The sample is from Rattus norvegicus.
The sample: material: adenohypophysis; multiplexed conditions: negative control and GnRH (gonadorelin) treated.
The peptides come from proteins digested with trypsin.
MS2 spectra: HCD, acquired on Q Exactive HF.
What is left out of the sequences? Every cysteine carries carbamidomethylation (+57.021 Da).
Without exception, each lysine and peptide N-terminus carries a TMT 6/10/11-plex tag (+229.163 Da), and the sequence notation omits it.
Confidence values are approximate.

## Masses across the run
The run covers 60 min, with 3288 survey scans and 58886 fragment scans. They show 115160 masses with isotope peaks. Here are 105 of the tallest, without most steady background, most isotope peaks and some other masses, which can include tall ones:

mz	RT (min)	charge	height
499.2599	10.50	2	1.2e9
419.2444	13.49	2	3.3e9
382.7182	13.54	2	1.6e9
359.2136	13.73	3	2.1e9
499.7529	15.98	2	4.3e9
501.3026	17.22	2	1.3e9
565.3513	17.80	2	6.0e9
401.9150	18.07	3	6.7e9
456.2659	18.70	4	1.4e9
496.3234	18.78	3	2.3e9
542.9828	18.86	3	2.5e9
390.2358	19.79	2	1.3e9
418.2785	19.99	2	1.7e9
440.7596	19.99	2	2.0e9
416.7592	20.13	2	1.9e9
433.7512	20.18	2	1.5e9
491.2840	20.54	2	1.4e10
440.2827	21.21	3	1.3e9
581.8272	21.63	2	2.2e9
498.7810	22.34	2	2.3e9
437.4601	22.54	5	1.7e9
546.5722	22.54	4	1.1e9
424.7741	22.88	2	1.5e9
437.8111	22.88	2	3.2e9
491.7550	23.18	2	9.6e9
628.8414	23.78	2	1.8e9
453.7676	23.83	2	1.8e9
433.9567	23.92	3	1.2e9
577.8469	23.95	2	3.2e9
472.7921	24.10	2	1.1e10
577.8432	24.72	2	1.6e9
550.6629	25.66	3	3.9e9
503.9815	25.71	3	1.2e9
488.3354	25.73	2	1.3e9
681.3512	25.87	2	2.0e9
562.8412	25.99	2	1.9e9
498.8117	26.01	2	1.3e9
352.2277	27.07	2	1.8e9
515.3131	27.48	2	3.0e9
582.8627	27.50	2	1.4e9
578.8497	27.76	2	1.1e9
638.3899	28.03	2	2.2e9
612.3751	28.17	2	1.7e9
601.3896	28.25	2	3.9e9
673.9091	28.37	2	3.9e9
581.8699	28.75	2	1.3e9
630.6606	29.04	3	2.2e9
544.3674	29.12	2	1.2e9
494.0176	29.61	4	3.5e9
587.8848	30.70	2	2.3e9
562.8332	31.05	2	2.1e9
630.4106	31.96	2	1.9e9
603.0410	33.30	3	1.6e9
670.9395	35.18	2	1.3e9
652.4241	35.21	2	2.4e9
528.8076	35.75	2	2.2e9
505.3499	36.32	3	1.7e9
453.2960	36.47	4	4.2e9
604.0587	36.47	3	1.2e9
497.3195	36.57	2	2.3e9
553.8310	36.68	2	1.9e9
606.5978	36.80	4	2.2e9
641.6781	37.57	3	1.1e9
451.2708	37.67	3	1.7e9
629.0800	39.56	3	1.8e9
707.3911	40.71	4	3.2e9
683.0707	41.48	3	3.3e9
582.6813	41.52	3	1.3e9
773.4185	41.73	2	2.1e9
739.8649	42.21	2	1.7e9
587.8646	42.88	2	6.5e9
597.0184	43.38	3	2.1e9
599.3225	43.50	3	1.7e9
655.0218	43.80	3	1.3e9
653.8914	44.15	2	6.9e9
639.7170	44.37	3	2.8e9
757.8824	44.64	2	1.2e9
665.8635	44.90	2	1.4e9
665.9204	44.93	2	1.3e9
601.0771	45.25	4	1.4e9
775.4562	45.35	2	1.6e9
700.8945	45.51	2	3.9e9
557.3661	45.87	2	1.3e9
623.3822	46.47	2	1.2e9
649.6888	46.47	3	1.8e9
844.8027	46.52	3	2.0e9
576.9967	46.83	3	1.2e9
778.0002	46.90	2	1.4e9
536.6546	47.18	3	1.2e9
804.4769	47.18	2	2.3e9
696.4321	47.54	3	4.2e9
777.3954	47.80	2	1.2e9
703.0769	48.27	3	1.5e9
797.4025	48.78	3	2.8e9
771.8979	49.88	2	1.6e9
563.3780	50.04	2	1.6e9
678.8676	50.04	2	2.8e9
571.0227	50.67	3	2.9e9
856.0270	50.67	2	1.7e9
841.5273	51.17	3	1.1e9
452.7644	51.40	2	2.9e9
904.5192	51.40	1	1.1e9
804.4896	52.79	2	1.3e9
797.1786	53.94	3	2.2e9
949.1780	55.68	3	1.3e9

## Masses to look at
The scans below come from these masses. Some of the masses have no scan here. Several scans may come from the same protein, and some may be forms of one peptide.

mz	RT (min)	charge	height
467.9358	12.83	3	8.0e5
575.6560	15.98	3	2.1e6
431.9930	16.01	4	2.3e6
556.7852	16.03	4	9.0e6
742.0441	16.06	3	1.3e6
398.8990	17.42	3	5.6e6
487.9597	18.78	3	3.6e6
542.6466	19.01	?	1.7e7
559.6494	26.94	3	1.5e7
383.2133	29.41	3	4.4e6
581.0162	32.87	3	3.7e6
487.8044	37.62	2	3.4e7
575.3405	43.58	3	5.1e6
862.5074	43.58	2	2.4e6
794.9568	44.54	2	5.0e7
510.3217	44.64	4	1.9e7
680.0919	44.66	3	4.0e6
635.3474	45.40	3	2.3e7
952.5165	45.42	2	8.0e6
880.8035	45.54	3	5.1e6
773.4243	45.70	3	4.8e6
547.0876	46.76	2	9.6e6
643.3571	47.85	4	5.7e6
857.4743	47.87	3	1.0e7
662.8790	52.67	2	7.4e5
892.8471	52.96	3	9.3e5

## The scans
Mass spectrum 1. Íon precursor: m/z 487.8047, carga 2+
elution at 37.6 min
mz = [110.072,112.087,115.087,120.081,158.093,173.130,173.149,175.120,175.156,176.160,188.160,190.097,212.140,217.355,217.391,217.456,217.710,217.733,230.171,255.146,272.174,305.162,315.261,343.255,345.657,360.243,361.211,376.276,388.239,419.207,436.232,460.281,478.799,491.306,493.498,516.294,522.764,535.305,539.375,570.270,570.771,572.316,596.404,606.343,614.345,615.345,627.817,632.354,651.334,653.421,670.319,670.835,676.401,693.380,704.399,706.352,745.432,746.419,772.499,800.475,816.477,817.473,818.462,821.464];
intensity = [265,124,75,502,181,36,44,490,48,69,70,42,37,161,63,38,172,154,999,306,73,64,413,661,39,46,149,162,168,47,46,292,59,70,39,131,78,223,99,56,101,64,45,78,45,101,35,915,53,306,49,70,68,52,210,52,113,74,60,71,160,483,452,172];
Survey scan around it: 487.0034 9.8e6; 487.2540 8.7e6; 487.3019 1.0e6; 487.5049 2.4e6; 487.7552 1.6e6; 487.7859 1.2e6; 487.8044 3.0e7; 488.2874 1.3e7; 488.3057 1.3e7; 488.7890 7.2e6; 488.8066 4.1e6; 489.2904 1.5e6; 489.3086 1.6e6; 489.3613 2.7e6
Marked peaks: 175.120 y1 +R; 436.232 y4 +GGF; 535.305 y5 +V; 632.354 y6 +P; 343.255 b1 +L; 539.375 b3 +PV; 596.404 b4 +G; 653.421 b5 +G; 158.093 y1-NH3; 305.162 y2-NH3; 419.207 y4-NH3; 315.261 a1; 478.799 p-H2O²⁺; 112.087 imm R-NH3; 120.081 imm F; 230.171 tag ion
Proposed peptide: LPVGGFR
Probability: 99%
Not ruled out: none close

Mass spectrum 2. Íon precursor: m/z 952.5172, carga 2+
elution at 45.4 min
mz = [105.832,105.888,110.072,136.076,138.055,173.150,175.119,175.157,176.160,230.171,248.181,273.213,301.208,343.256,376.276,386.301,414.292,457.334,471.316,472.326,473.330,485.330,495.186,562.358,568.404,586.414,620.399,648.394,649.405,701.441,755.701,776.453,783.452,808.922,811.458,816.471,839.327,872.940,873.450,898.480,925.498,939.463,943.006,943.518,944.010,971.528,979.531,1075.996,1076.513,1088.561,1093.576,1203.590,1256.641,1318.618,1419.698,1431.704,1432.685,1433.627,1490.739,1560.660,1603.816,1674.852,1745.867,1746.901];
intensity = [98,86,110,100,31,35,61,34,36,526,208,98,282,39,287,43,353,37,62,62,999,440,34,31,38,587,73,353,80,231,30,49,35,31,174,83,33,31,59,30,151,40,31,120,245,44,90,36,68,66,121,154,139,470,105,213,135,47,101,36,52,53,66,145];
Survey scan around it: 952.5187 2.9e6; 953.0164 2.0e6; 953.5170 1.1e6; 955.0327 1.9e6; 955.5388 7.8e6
Marked peaks: 376.276 y1 +K; 473.330 y2 +P; 586.414 y3 +L; 701.441 y4 +D; 816.471 y5 +D; 979.531 y6 +Y; 1093.576 y7 +N; 1256.641 y8 +Y; 1419.698 y9 +Y; 1490.739 y10 +A; 1603.816 y11 +L; 301.208 b1 +A; 414.292 b2 +L; 485.330 b3 +A; 648.394 b4 +Y; 811.458 b5 +Y; 925.498 b6 +N; 1088.561 b7 +Y; 1203.590 b8 +D; 1318.618 b9 +D; 1431.704 b10 +L; 568.404 y3-H2O; 273.213 a1; 386.301 a2; 457.334 a3; 620.399 a4; 943.518 p-H2O²⁺; 944.010 p-NH3²⁺; 136.076 imm Y; 230.171 tag ion
Proposed peptide: ALAYYNYDDLPK
Probability: 99%
Not ruled out: none close

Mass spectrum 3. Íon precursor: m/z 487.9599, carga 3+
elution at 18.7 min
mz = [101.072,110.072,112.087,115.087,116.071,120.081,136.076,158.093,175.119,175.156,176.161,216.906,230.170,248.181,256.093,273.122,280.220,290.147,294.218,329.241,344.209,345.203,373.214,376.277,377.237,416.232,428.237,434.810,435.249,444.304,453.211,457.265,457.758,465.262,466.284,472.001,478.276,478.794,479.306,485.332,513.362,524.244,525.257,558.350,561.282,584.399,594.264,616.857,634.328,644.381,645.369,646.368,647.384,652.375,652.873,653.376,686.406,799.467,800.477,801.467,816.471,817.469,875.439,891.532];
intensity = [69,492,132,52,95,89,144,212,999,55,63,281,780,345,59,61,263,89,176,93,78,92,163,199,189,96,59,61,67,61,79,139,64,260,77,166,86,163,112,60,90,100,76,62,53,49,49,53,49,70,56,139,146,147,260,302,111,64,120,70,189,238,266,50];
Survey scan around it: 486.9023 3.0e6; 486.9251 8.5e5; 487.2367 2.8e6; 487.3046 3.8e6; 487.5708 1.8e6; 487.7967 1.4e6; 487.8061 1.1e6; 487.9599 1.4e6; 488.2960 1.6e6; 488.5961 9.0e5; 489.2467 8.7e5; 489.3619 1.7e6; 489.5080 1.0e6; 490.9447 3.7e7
Marked peaks: 175.119 y1 +R; 594.264 y5; 875.439 y8 +PAL; 294.218 b1²⁺ +K; 434.810 b4²⁺ +PAL; 485.332 b5²⁺ +T; 644.381 b8²⁺ +CGT; 158.093 y1-NH3; 112.087 imm R-NH3; 230.170 tag ion
Proposed peptide: KPALTCGTR
Probability: 90%
Not ruled out: none close

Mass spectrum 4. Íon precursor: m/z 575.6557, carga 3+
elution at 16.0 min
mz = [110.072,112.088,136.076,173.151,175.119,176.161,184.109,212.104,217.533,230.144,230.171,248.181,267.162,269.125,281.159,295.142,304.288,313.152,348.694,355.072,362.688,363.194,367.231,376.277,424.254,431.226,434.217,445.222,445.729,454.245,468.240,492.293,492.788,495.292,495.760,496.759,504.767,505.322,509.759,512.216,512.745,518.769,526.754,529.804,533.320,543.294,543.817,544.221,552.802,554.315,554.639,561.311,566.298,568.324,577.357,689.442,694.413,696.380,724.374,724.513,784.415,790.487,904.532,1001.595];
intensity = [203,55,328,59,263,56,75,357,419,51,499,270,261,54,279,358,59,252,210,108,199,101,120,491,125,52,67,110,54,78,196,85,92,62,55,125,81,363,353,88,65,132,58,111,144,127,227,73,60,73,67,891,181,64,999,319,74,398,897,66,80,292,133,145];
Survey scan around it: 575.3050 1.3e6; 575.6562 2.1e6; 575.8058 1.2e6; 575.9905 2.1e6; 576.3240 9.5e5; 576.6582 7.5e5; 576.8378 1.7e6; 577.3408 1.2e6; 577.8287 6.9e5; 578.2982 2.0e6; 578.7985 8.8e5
Marked peaks: 376.277 y1 +K; 505.322 y2 +E; 689.442 y4 +IA; 790.487 y5 +T; 904.532 y6 +N; 1001.595 y7 +P; 367.231 b1 +H; 424.254 b2 +G; 561.311 b3 +H; 281.159 b3²⁺; 724.374 b4 +Y; 362.688 b4²⁺; 468.240 b6²⁺ +PN; 518.769 b7²⁺ +T; 492.293 y7-H2O²⁺; 492.788 y7-NH3²⁺; 543.294 b3-H2O; 509.759 b7-H2O²⁺; 566.298 b8-H2O²⁺; 533.320 a3; 696.380 a4; 184.109 internal-PN-CO; 212.104 internal-PN; 295.142 internal-PNT-H2O; 313.152 internal-PNT; 110.072 imm H; 136.076 imm Y; 230.171 tag ion
Proposed peptide: HGHYPNTIAEK
Probability: 99%
Not ruled out: none close

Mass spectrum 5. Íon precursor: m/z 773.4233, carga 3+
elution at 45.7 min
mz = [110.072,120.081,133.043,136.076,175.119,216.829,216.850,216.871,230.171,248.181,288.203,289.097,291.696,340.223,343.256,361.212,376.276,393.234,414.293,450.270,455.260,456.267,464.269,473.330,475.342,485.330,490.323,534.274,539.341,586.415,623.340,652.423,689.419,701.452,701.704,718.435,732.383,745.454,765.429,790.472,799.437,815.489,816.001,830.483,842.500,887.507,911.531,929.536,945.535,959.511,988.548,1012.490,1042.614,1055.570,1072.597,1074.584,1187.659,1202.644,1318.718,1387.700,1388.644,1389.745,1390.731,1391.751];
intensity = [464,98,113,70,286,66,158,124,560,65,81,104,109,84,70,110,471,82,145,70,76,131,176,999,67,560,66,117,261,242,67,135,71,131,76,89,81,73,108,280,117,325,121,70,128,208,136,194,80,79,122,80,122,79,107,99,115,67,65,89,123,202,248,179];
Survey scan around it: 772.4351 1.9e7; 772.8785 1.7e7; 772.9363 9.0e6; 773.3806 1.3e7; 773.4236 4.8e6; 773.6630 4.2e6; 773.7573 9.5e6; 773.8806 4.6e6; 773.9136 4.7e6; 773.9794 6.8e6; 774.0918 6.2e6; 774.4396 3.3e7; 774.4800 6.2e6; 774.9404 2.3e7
Marked peaks: 376.276 y1 +K; 473.330 y2 +P; 586.415 y3 +L; 701.452 y4 +D; 830.483 y5 +E; 887.507 y6 +G; 988.548 y7 +T; 1389.745 y10 +LCQ; 414.293 b2 +AI; 485.330 b3 +A; 842.500 b6 +PPY; 929.536 b7 +S; 1042.614 b8 +L; 1202.644 b9 +C; 911.531 b7-H2O; 133.043 imm C(cam); 136.076 imm Y; 230.171 tag ion
Proposed peptide: AIAPPYSLCQTGEDLPK
Probability: 99%
Not ruled out: none close

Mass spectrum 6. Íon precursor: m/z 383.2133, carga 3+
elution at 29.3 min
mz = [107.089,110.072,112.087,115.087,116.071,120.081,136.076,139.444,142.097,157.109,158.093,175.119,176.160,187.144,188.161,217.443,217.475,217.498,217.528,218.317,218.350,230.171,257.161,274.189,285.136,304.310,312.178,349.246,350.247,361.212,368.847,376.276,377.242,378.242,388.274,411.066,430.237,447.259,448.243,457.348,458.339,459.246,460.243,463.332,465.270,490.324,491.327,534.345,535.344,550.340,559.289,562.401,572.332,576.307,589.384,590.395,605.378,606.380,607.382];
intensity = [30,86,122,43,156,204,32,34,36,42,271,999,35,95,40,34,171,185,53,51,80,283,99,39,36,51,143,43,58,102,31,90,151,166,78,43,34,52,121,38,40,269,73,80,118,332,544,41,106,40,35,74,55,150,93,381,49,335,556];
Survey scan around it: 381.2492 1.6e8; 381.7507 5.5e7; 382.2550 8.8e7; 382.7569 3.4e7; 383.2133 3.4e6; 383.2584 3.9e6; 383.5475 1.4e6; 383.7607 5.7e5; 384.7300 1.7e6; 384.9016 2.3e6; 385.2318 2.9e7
Marked peaks: 175.119 y1 +R; 312.178 y2 +H; 459.246 y3 +F; 572.332 y4 +L; 361.212 b1 +M; 448.243 b2 +S; 576.307 b3 +Q; 157.109 y1-H2O; 158.093 y1-NH3; 430.237 b2-H2O; 110.072 imm H; 112.087 imm R-NH3; 120.081 imm F; 230.171 tag ion
Proposed peptide: MSQLFHR
Probability: 99%
Not ruled out: none close

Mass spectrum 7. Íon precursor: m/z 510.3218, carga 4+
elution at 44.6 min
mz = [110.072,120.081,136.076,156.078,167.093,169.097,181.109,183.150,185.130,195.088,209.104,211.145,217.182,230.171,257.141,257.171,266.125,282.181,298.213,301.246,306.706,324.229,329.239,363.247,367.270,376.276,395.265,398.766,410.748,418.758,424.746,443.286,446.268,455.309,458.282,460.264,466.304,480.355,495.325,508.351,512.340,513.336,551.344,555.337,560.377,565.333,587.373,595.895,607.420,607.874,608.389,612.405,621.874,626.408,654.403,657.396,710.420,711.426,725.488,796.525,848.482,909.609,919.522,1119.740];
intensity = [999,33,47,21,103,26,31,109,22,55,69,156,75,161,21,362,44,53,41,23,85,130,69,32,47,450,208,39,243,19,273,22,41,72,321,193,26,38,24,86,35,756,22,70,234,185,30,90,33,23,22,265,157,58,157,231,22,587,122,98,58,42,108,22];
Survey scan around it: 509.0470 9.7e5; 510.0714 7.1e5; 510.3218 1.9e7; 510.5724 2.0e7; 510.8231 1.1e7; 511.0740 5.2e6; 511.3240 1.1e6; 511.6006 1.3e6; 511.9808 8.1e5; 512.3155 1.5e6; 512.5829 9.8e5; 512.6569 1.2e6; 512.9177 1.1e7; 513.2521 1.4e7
Marked peaks: 376.276 y1 +K; 513.336 y2 +H; 257.171 y2²⁺; 612.405 y3 +V; 306.706 y3²⁺; 725.488 y4 +L; 363.247 y4²⁺; 796.525 y5 +A; 398.766 y5²⁺; 909.609 y6 +L; 455.309 y6²⁺; 1119.740 y8 +PL; 560.377 y8²⁺; 595.895 y9²⁺ +A; 443.286 y10³⁺ +H; 329.239 b1 +V; 458.282 b2 +E; 555.337 b3 +P; 654.403 b4 +V; 711.426 b5 +G; 848.482 b6 +H; 424.746 b6²⁺; 919.522 b7 +A; 460.264 b7²⁺; 565.333 b9²⁺ +PL; 621.874 b10²⁺ +L; 657.396 b11²⁺ +A; 495.325 y2-H2O; 301.246 a1; 626.408 a4; 167.093 internal-GH-CO; 169.097 internal-AP; 181.109 internal-HA-CO; 183.150 internal-PL-CO; 185.130 internal-LA; 195.088 internal-GH; 209.104 internal-HA; 211.145 internal-PL; 266.125 internal-GHA; 282.181 internal-APL; 298.213 internal-LLA; 324.229 internal-PLL; 395.265 internal-APLL; 508.351 internal-PLLAL; 607.420 internal-PLLALV; 110.072 imm H; 230.171 tag ion
Proposed peptide: VEPVGHAPLLALVHK
Probability: 99%
Not ruled out: none close

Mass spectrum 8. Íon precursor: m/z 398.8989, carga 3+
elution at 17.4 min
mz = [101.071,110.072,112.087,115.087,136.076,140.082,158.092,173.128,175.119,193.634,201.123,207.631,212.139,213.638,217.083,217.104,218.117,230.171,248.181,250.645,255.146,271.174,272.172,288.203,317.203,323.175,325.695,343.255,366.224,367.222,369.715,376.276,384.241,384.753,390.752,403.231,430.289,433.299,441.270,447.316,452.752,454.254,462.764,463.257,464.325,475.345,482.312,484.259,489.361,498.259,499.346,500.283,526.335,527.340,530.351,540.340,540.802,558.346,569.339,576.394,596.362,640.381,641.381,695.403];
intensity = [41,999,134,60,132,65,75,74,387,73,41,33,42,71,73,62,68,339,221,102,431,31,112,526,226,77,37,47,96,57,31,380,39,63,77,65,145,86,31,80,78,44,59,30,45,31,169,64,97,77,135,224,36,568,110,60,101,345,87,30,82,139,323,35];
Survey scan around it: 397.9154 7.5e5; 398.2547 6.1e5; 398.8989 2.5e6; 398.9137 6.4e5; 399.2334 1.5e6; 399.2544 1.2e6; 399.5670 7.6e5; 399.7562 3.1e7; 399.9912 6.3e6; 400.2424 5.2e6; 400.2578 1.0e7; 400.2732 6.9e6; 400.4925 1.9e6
Marked peaks: 175.119 y1 +R; 288.203 y2 +I; 403.231 y3 +D; 500.283 y4 +P; 250.645 y4²⁺; 343.255 b1 +L; 430.289 b2 +S; 558.346 b3 +Q; 695.403 b4 +H; 158.092 y1-NH3; 271.174 y2-NH3; 540.340 b3-H2O; 530.351 a3; 101.071 imm Q; 110.072 imm H; 112.087 imm R-NH3; 230.171 tag ion
Proposed peptide: LSQHPDIR
Probability: 99%
Not ruled out: none close

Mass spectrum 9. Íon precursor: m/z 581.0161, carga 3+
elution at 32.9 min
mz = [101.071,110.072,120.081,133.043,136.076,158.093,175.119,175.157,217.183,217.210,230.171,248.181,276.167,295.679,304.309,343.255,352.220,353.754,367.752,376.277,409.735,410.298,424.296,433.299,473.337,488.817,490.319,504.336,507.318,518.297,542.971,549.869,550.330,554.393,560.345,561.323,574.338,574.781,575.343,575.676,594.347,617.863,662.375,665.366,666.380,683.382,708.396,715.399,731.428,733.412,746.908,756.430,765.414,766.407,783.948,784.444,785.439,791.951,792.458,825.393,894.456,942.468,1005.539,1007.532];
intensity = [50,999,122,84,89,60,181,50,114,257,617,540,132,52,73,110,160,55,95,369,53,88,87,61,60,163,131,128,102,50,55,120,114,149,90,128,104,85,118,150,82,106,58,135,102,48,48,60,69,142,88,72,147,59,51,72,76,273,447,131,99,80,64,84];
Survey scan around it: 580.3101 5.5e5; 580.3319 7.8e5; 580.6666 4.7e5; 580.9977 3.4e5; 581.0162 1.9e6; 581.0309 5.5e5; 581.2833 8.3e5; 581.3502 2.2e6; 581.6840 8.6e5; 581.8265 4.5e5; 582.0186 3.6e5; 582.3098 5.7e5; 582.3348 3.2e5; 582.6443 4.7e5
Marked peaks: 376.277 y1 +K; 507.318 y2 +M; 594.347 y3 +S; 708.396 y4 +N; 765.414 y5 +G; 894.456 y6 +E; 1007.532 y7 +L; 367.752 b2²⁺ +KF; 424.296 b3²⁺ +L; 488.817 b4²⁺ +E; 574.338 b6²⁺ +GN; 617.863 b7²⁺ +S; 683.382 b8²⁺ +M; 575.343 p-NH3³⁺; 120.081 imm F; 230.171 tag ion; 575.676 p-NH3³⁺ iso1
Proposed peptide: KFLEGNSMK
Probability: 99%
Not ruled out: none close

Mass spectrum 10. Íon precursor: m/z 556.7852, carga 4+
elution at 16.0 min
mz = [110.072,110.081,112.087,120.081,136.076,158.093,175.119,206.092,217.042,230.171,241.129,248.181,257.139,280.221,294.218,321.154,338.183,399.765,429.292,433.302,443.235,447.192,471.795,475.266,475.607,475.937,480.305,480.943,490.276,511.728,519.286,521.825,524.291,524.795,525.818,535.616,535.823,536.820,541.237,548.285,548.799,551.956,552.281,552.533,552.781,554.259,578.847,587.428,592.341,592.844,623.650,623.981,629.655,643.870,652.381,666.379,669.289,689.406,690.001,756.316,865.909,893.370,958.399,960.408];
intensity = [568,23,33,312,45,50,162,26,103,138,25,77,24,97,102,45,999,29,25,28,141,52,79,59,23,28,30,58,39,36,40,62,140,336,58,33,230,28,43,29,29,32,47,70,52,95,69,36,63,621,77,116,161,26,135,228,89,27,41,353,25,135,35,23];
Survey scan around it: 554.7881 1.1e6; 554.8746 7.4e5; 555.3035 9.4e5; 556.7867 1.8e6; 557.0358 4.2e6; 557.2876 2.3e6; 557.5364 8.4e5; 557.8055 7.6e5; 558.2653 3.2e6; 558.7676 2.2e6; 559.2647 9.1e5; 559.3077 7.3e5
Marked peaks: 175.119 y1 +R; 338.183 y2 +Y; 554.259 y4 +TD; 669.289 y5 +D; 756.316 y6 +S; 893.370 y7 +H; 447.192 y7²⁺; 587.428 b1 +K; 294.218 b1²⁺; 399.765 b3²⁺ +PN; 471.795 b5²⁺ +SG; 535.823 b6²⁺ +Q; 592.844 b7²⁺ +N; 666.379 b8²⁺ +F; 490.276 b9³⁺ +H; 519.286 b10³⁺ +S; 629.655 b13³⁺ +DTD; 158.093 y1-NH3; 321.154 y2-NH3; 552.281 p-H2O⁴⁺; 552.533 p-NH3⁴⁺; 110.072 imm H; 112.087 imm R-NH3; 120.081 imm F; 136.076 imm Y; 230.171 tag ion; 552.781 p-NH3⁴⁺ iso1
Proposed peptide: KPNSGQNFHSDTDYR
Probability: 99%
Not ruled out: none close

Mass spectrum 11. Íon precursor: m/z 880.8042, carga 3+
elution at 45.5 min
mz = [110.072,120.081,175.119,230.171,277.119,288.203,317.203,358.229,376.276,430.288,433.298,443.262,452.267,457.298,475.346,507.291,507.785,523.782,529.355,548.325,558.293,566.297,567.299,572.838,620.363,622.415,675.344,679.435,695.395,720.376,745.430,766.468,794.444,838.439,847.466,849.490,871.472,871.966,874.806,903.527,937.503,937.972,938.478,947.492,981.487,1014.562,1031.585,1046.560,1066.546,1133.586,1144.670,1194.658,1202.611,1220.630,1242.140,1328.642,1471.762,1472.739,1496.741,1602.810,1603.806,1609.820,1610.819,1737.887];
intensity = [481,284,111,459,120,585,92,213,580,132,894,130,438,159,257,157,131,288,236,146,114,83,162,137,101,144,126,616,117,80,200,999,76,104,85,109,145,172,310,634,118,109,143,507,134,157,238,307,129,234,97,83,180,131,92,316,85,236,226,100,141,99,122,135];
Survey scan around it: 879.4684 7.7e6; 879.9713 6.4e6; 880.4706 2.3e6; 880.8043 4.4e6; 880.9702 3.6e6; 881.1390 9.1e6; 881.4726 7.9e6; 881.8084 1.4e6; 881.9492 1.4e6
Marked peaks: 376.276 y1 +K; 475.346 y2 +V; 622.415 y3 +F; 679.435 y4 +G; 766.468 y5 +S; 903.527 y6 +H; 452.267 y6²⁺; 1031.585 y7 +Q; 1144.670 y8 +I; 572.838 y8²⁺; 847.466 y13²⁺; 317.203 b1 +S; 430.288 b2 +I; 529.355 b3 +V; 745.430 b5 +SE; 947.492 b7 +SD; 1046.560 b8 +V; 1133.586 b9 +S; 1220.630 b10 +S; 1496.741 b12 +FE; 1609.820 b13 +I; 1737.887 b14 +Q; 937.972 b15²⁺ +H; 981.487 b16²⁺ +S; 443.262 y6-H2O²⁺; 1014.562 y7-NH3; 507.291 y7-H2O²⁺; 507.785 y7-NH3²⁺; 1202.611 b10-H2O; 874.806 p-H2O³⁺; 277.119 internal-FE; 110.072 imm H; 120.081 imm F; 230.171 tag ion; 938.478 b15²⁺ iso1; 1610.819 b13 iso1
Proposed peptide: SIVSESDVSSFEIQHSGFVK
Probability: 99%
Not ruled out: none close

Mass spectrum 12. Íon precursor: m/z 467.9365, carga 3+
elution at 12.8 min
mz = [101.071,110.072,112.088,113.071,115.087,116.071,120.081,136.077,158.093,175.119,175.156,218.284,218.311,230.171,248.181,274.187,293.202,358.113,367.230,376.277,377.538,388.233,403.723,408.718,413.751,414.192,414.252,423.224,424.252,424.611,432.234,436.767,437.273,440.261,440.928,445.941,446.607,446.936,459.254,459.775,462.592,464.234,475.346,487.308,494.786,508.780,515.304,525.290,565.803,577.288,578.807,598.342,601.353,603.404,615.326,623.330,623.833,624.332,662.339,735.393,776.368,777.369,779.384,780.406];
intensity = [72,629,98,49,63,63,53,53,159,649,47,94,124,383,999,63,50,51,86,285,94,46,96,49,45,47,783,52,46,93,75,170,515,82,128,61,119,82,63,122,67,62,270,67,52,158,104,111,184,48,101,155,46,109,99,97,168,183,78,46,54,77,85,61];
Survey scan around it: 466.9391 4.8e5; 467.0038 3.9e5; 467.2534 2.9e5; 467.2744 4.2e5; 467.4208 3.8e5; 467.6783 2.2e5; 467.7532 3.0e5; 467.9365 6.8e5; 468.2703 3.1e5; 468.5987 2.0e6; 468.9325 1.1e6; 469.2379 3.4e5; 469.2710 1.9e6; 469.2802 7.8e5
Marked peaks: 376.277 y1 +K; 475.346 y2 +V; 603.404 y3 +Q; 515.304 b3 +EGV; 662.339 b4 +M[Oxidation]; 464.234 b6²⁺ +HQ; 598.342 b4-CH4SO; 487.308 a3; 446.607 p-CH4SO³⁺; 101.071 imm Q; 110.072 imm H; 230.171 tag ion
Proposed peptide: EGVM[Oxidation]HQVK
Probability: 98%
Not ruled out: none close

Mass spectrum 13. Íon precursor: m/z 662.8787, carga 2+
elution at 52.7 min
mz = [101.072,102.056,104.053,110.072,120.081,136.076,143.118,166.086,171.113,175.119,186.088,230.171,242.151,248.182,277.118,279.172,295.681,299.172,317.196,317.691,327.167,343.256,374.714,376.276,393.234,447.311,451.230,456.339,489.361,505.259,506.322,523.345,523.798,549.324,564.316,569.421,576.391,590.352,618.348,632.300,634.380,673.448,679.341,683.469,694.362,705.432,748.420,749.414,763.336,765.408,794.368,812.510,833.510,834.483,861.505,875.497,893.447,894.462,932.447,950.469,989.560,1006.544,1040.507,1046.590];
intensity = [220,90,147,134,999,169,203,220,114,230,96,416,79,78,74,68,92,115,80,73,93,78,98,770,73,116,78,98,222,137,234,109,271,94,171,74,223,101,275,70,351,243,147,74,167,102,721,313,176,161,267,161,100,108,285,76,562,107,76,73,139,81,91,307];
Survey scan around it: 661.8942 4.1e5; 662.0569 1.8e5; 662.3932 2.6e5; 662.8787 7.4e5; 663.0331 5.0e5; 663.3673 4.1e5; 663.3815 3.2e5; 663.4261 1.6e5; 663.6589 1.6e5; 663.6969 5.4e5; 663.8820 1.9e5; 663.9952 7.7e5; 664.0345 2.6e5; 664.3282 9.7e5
Marked peaks: 166.086 y1 +F; 279.172 y2 +L; 393.234 b1 +Y; 506.322 b2 +I; 634.380 b3 +Q; 748.420 b4 +N; 861.505 b5 +L; 989.560 b6 +Q; 1046.590 b7 +G; 833.510 a5; 299.172 internal-LQG; 101.072 imm Q; 120.081 imm F; 136.076 imm Y; 230.171 tag ion
Proposed peptide: YIQNLQGLF
Probability: 99%
Not ruled out: none close

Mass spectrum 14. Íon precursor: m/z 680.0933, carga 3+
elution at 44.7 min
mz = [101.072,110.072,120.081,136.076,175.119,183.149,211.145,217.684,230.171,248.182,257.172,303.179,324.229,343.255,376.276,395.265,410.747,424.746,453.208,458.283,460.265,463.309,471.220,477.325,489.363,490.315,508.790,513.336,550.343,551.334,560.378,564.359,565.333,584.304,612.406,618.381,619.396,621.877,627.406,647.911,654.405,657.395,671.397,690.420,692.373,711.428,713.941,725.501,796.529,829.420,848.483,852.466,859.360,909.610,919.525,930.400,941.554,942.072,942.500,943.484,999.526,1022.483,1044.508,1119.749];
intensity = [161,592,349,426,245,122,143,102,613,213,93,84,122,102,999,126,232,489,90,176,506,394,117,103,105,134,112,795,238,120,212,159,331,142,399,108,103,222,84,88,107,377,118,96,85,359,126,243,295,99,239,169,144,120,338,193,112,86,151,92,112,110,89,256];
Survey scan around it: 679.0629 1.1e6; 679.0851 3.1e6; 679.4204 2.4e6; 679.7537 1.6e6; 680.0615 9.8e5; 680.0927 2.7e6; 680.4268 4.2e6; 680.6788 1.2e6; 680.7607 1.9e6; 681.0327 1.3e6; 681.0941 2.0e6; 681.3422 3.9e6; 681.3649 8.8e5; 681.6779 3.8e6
Same neutral mass as scan 7, in a different charge state and at about the same time. The peaks in common include that scan's y1, y2, y2²⁺, y3, y5, y6, y8 and y8²⁺.
Marked peaks: 376.276 y1 +K; 513.336 y2 +H; 257.172 y2²⁺; 612.406 y3 +V; 796.529 y5 +AL; 909.610 y6 +L; 1119.749 y8 +PL; 560.378 y8²⁺; 458.283 b2 +VE; 654.405 b4 +PV; 711.428 b5 +G; 848.483 b6 +H; 424.746 b6²⁺; 919.525 b7 +A; 460.265 b7²⁺; 508.790 b8²⁺ +P; 565.333 b9²⁺ +L; 621.877 b10²⁺ +L; 657.395 b11²⁺ +A; 713.941 b12²⁺ +L; 183.149 internal-PL-CO; 211.145 internal-PL; 324.229 internal-PLL; 395.265 internal-APLL; 110.072 imm H; 230.171 tag ion
Proposed peptide: VEPVGHAPLLALVHK
Probability: 99%
Not ruled out: none close

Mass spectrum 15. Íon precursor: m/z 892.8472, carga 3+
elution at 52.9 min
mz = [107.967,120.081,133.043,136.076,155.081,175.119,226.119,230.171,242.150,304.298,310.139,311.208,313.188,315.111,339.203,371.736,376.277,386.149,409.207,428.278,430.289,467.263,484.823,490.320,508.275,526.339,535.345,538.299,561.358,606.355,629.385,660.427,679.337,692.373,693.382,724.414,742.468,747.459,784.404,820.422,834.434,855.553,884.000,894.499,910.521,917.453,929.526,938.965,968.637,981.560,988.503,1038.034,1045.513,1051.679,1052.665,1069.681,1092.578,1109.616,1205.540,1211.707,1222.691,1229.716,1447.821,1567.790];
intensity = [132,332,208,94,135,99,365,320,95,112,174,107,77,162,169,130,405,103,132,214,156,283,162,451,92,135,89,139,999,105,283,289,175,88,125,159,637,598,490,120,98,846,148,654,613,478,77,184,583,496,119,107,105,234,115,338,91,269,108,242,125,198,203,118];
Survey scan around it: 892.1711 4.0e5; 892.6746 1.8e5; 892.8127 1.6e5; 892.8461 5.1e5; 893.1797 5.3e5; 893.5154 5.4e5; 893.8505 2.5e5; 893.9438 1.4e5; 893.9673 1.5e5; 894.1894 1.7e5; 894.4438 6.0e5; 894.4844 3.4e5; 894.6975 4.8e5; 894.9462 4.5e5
Marked peaks: 376.277 y1 +K; 490.320 y2 +N; 561.358 y3 +A; 660.427 y4 +V; 747.459 y5 +S; 910.521 y6 +Y; 981.560 y7 +A; 1109.616 y8 +Q; 1447.821 y12; 724.414 y12²⁺; 629.385 b4; 742.468 b5 +L; 855.553 b6 +L; 968.637 b7 +L; 1069.681 b8 +T; 1229.716 b9 +C; 1051.679 b8-H2O; 1052.665 b8-NH3; 1211.707 b9-H2O; 155.081 internal-PG; 226.119 internal-PGA; 242.150 internal-LQ; 313.188 internal-ALQ; 315.111 internal-CPG; 339.203 internal-PGAL; 386.149 internal-CPGA; 467.263 internal-PGALQ; 538.299 internal-PGALQA; 133.043 imm C(cam); 136.076 imm Y; 230.171 tag ion
Proposed peptide: NLTALLLTCPGALQAYSVANK
Probability: 99%
Not ruled out: none close

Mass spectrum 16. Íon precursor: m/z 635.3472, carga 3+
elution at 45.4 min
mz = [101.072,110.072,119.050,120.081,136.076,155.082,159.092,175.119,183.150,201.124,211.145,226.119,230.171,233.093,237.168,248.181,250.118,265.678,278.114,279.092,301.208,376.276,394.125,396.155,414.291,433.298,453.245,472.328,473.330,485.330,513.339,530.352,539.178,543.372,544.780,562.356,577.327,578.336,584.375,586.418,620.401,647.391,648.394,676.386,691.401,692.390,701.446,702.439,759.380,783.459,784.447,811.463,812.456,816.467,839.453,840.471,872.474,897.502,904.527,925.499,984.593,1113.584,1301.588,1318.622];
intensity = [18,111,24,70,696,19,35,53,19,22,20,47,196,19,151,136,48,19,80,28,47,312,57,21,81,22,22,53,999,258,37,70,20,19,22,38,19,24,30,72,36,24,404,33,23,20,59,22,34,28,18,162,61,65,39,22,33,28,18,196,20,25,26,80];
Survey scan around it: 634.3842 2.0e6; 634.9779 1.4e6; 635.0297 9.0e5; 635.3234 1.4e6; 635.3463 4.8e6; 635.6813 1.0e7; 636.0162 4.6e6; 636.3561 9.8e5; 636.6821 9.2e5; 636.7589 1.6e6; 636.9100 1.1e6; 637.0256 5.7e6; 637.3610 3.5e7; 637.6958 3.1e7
Same neutral mass as scan 2, at another charge and at about the same time. Shared peaks include that scan's b5, b6, b9, y1, y2, y3, y4 and y5.
Marked peaks: 376.276 y1 +K; 473.330 y2 +P; 237.168 y2²⁺; 586.418 y3 +L; 701.446 y4 +D; 816.467 y5 +D; 301.208 b1 +A; 414.291 b2 +L; 485.330 b3 +A; 648.394 b4 +Y; 811.463 b5 +Y; 925.499 b6 +N; 1318.622 b9 +YDD; 1301.588 b9-NH3; 620.401 a4; 783.459 a5; 897.502 a6; 183.150 internal-LP-CO; 211.145 internal-LP; 250.118 internal-YN-CO; 278.114 internal-YN; 394.125 internal-YDD; 136.076 imm Y; 230.171 tag ion
Proposed peptide: ALAYYNYDDLPK
Probability: 99%
Not ruled out: none close

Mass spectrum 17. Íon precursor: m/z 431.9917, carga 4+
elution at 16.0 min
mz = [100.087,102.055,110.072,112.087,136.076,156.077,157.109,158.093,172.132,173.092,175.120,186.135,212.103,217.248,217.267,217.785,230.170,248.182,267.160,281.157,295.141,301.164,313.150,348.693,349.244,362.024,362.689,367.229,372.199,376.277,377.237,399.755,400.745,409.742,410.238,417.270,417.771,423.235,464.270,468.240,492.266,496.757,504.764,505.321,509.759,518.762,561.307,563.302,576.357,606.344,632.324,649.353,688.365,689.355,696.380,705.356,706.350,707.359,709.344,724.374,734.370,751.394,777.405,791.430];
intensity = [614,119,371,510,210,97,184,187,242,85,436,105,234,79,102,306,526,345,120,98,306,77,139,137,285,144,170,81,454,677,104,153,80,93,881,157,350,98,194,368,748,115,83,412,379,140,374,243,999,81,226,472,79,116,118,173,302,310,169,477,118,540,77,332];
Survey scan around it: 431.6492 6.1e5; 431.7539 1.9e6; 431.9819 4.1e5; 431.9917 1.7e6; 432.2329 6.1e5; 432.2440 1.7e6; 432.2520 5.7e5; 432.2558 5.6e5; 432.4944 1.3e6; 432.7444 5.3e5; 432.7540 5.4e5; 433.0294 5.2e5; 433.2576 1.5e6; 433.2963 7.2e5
Same neutral mass as scan 4, in a different charge state and at about the same time. Recurring here: scan 4's b3, b3²⁺, b4, b4²⁺, b6²⁺, b7²⁺, y1 and y2.
Marked peaks: 376.277 y1 +K; 505.321 y2 +E; 576.357 y3 +A; 367.229 b1 +H; 561.307 b3 +GH; 281.157 b3²⁺; 724.374 b4 +Y; 362.689 b4²⁺; 468.240 b6²⁺ +PN; 518.762 b7²⁺ +T; 509.759 b7-H2O²⁺; 696.380 a4; 295.141 internal-PNT-H2O; 313.150 internal-PNT; 102.055 imm E; 110.072 imm H; 136.076 imm Y; 230.170 tag ion
Proposed peptide: HGHYPNTIAEK
Probability: 90%
Not ruled out: none close

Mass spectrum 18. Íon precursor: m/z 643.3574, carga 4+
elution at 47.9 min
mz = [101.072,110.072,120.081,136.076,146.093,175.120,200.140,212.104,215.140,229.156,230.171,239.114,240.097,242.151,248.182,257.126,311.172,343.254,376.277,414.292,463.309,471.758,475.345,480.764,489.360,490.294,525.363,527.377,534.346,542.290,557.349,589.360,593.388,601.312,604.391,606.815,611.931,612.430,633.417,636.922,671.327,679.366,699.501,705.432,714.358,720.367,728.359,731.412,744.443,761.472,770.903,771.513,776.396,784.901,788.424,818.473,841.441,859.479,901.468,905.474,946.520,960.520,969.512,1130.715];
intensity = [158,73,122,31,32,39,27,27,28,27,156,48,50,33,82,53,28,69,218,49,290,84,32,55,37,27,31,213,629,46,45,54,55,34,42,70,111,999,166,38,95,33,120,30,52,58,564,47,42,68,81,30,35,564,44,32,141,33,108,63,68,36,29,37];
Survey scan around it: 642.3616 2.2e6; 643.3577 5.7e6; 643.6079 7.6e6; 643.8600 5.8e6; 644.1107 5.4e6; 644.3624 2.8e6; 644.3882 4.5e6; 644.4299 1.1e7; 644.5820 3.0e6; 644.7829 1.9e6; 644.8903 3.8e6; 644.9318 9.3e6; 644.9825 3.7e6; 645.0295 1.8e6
Marked peaks: 376.277 y1 +K; 463.309 y2 +S; 534.346 y3 +A; 633.417 y4 +V; 761.472 y5 +Q; 343.254 b1 +L; 557.349 b3 +VD; 818.473 b5 +NF; 946.520 b6 +Q; 542.290 b7²⁺ +H; 606.815 b8²⁺ +E; 671.327 b9²⁺ +E; 728.359 b10²⁺ +N; 784.901 b11²⁺ +L; 841.441 b12²⁺ +L; 905.474 b13²⁺ +Q; 969.512 b14²⁺ +Q; 744.443 y5-NH3; 776.396 b11-NH3²⁺; 242.151 internal-LQ; 257.126 internal-QQ; 101.072 imm Q; 110.072 imm H; 120.081 imm F; 230.171 tag ion
Proposed peptide: LVDNFQHEENLLQQVASK
Probability: 99%
Not ruled out: none close

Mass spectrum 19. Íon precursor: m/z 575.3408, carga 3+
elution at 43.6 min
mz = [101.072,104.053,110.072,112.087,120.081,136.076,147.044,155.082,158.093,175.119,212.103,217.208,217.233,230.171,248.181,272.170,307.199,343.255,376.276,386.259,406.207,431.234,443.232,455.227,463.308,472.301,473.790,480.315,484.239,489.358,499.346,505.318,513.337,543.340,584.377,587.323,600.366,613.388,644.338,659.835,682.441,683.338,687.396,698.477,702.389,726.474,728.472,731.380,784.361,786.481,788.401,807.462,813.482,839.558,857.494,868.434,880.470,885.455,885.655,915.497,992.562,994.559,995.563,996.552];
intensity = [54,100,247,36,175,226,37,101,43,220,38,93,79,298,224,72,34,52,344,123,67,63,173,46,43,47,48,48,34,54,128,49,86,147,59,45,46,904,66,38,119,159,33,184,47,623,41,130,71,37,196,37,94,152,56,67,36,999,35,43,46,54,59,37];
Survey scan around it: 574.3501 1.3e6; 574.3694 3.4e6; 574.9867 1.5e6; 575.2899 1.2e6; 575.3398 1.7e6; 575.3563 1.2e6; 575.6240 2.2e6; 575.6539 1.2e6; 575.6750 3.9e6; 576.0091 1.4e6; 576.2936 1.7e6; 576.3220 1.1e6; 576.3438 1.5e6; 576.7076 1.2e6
Marked peaks: 175.119 y1 +R; 431.234 y4 +AGQ; 587.323 y6 +GV; 731.380 y8 +SG; 788.401 y9 +G; 885.455 y10 +P; 443.232 y10²⁺; 386.259 b2 +GV; 499.346 b3 +I; 613.388 b4 +N; 726.474 b5 +I; 839.558 b6 +I; 158.093 y1-NH3; 868.434 y10-NH3; 698.477 a5; 155.082 internal-PG; 455.227 internal-PGSGGV; 101.072 imm Q; 112.087 imm R-NH3; 230.171 tag ion
Proposed peptide: GVINIIPGSGGVAGQR
Probability: 99%
Not ruled out: none close

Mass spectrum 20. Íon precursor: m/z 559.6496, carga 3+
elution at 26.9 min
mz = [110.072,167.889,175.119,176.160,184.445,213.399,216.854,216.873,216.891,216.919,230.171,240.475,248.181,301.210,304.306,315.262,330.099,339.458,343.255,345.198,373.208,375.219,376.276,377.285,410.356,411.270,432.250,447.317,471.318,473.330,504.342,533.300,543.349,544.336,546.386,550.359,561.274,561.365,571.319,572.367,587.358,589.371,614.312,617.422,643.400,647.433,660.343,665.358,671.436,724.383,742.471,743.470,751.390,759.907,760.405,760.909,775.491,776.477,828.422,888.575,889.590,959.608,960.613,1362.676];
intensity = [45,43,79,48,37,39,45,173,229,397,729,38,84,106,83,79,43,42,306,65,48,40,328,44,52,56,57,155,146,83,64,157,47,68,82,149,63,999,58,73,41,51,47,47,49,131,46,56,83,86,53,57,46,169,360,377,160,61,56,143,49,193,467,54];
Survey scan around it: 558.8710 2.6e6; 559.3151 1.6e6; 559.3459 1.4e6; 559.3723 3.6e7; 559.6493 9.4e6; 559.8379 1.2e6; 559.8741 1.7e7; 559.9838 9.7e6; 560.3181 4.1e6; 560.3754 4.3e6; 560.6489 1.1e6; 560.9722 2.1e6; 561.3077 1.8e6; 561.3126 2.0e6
Marked peaks: no assignments
Proposed peptide: unknown

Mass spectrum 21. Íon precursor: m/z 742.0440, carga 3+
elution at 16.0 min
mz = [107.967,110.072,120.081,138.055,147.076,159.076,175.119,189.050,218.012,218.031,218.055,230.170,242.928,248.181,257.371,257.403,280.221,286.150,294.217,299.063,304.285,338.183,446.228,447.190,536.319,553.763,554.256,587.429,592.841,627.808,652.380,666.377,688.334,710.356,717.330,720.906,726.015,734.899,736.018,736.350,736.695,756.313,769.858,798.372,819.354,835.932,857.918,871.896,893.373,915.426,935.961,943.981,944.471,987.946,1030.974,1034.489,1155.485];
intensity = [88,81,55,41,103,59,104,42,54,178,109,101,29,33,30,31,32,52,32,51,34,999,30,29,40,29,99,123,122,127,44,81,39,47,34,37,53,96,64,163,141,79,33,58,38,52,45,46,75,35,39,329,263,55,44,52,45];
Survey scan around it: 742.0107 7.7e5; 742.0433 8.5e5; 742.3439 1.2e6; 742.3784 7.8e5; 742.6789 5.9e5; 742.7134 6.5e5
The same neutral mass as scan 10, at another charge and at about the same time. The peaks in common include that scan's b7²⁺, b8²⁺, y1, y2, y4, y6, y7 and y7²⁺.
Marked peaks: 175.119 y1 +R; 338.183 y2 +Y; 554.256 y4 +TD; 756.313 y6 +SD; 893.373 y7 +H; 447.190 y7²⁺; 819.354 y14²⁺; 587.429 b1 +K; 294.217 b1²⁺; 592.841 b7²⁺; 666.377 b8²⁺ +F; 734.899 b9²⁺ +H; 835.932 b11²⁺ +SD; 943.981 b13²⁺ +TD; 110.072 imm H; 120.081 imm F; 230.170 tag ion
Proposed peptide: KPNSGQNFHSDTDYR
Probability: 99%
Not ruled out: none close

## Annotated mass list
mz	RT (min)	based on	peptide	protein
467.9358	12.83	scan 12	EGVM[Oxidation]HQVK	Trip12
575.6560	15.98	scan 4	HGHYPNTIAEK	Pik3ap1
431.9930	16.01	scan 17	HGHYPNTIAEK	Pik3ap1
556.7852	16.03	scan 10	KPNSGQNFHSDTDYR	Otud4
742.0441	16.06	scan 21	KPNSGQNFHSDTDYR	Otud4
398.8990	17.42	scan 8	LSQHPDIR	Aldh1l2
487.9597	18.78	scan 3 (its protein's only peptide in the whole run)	KPALTCGTR	Cndp1 (rests on one peptide)
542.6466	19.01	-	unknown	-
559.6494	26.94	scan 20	unknown	-
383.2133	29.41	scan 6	MSQLFHR	Trip12
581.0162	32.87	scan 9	KFLEGNSMK	Pik3ap1
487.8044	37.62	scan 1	LPVGGFR	Trip12
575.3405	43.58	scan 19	GVINIIPGSGGVAGQR	Aldh1l2
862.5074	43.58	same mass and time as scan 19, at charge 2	GVINIIPGSGGVAGQR	Aldh1l2
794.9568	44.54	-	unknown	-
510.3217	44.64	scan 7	VEPVGHAPLLALVHK	Trip12
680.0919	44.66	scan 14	VEPVGHAPLLALVHK	Trip12
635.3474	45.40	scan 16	ALAYYNYDDLPK	Acot2 (or a close relative)
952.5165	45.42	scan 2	ALAYYNYDDLPK	Acot2 (or a close relative)
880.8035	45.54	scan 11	SIVSESDVSSFEIQHSGFVK	Trip12
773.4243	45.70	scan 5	AIAPPYSLCQTGEDLPK	Otud4
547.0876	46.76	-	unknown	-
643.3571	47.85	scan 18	LVDNFQHEENLLQQVASK	Trip12
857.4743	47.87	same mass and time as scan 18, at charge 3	LVDNFQHEENLLQQVASK	Trip12
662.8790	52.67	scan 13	YIQNLQGLF	Trip12
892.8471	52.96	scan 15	NLTALLLTCPGALQAYSVANK	Pik3ap1

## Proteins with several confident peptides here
- Scans 1, 6, 7, 11, 12, 13, 14 and 18: 7 peptides of E3 ubiquitin-protein ligase TRIP12 (Trip12, F1LP64). These scans cover residues 429-435, 635-652, 957-964, 1179-1198, 1240-1254, 1702-1710 and 1957-1963 of its 2025 residues.
- Scans 4, 9, 15 and 17: 3 peptides of Phosphoinositide-3-kinase adaptor protein 1 (Pik3ap1, F1M784). These scans cover residues 351-382 and 488-496 of its 812 residues.
- Scans 5, 10 and 21: 2 peptides of ubiquitinyl hydrolase 1 (Otud4, A0ABK0LA32). These scans cover residues 346-360 and 672-688 of its 1106 residues.
- Scans 8 and 19: 2 peptides of 10-formyltetrahydrofolate dehydrogenase (Aldh1l2, A0A8I5ZRH3). These scans cover residues 642-665 of its 923 residues.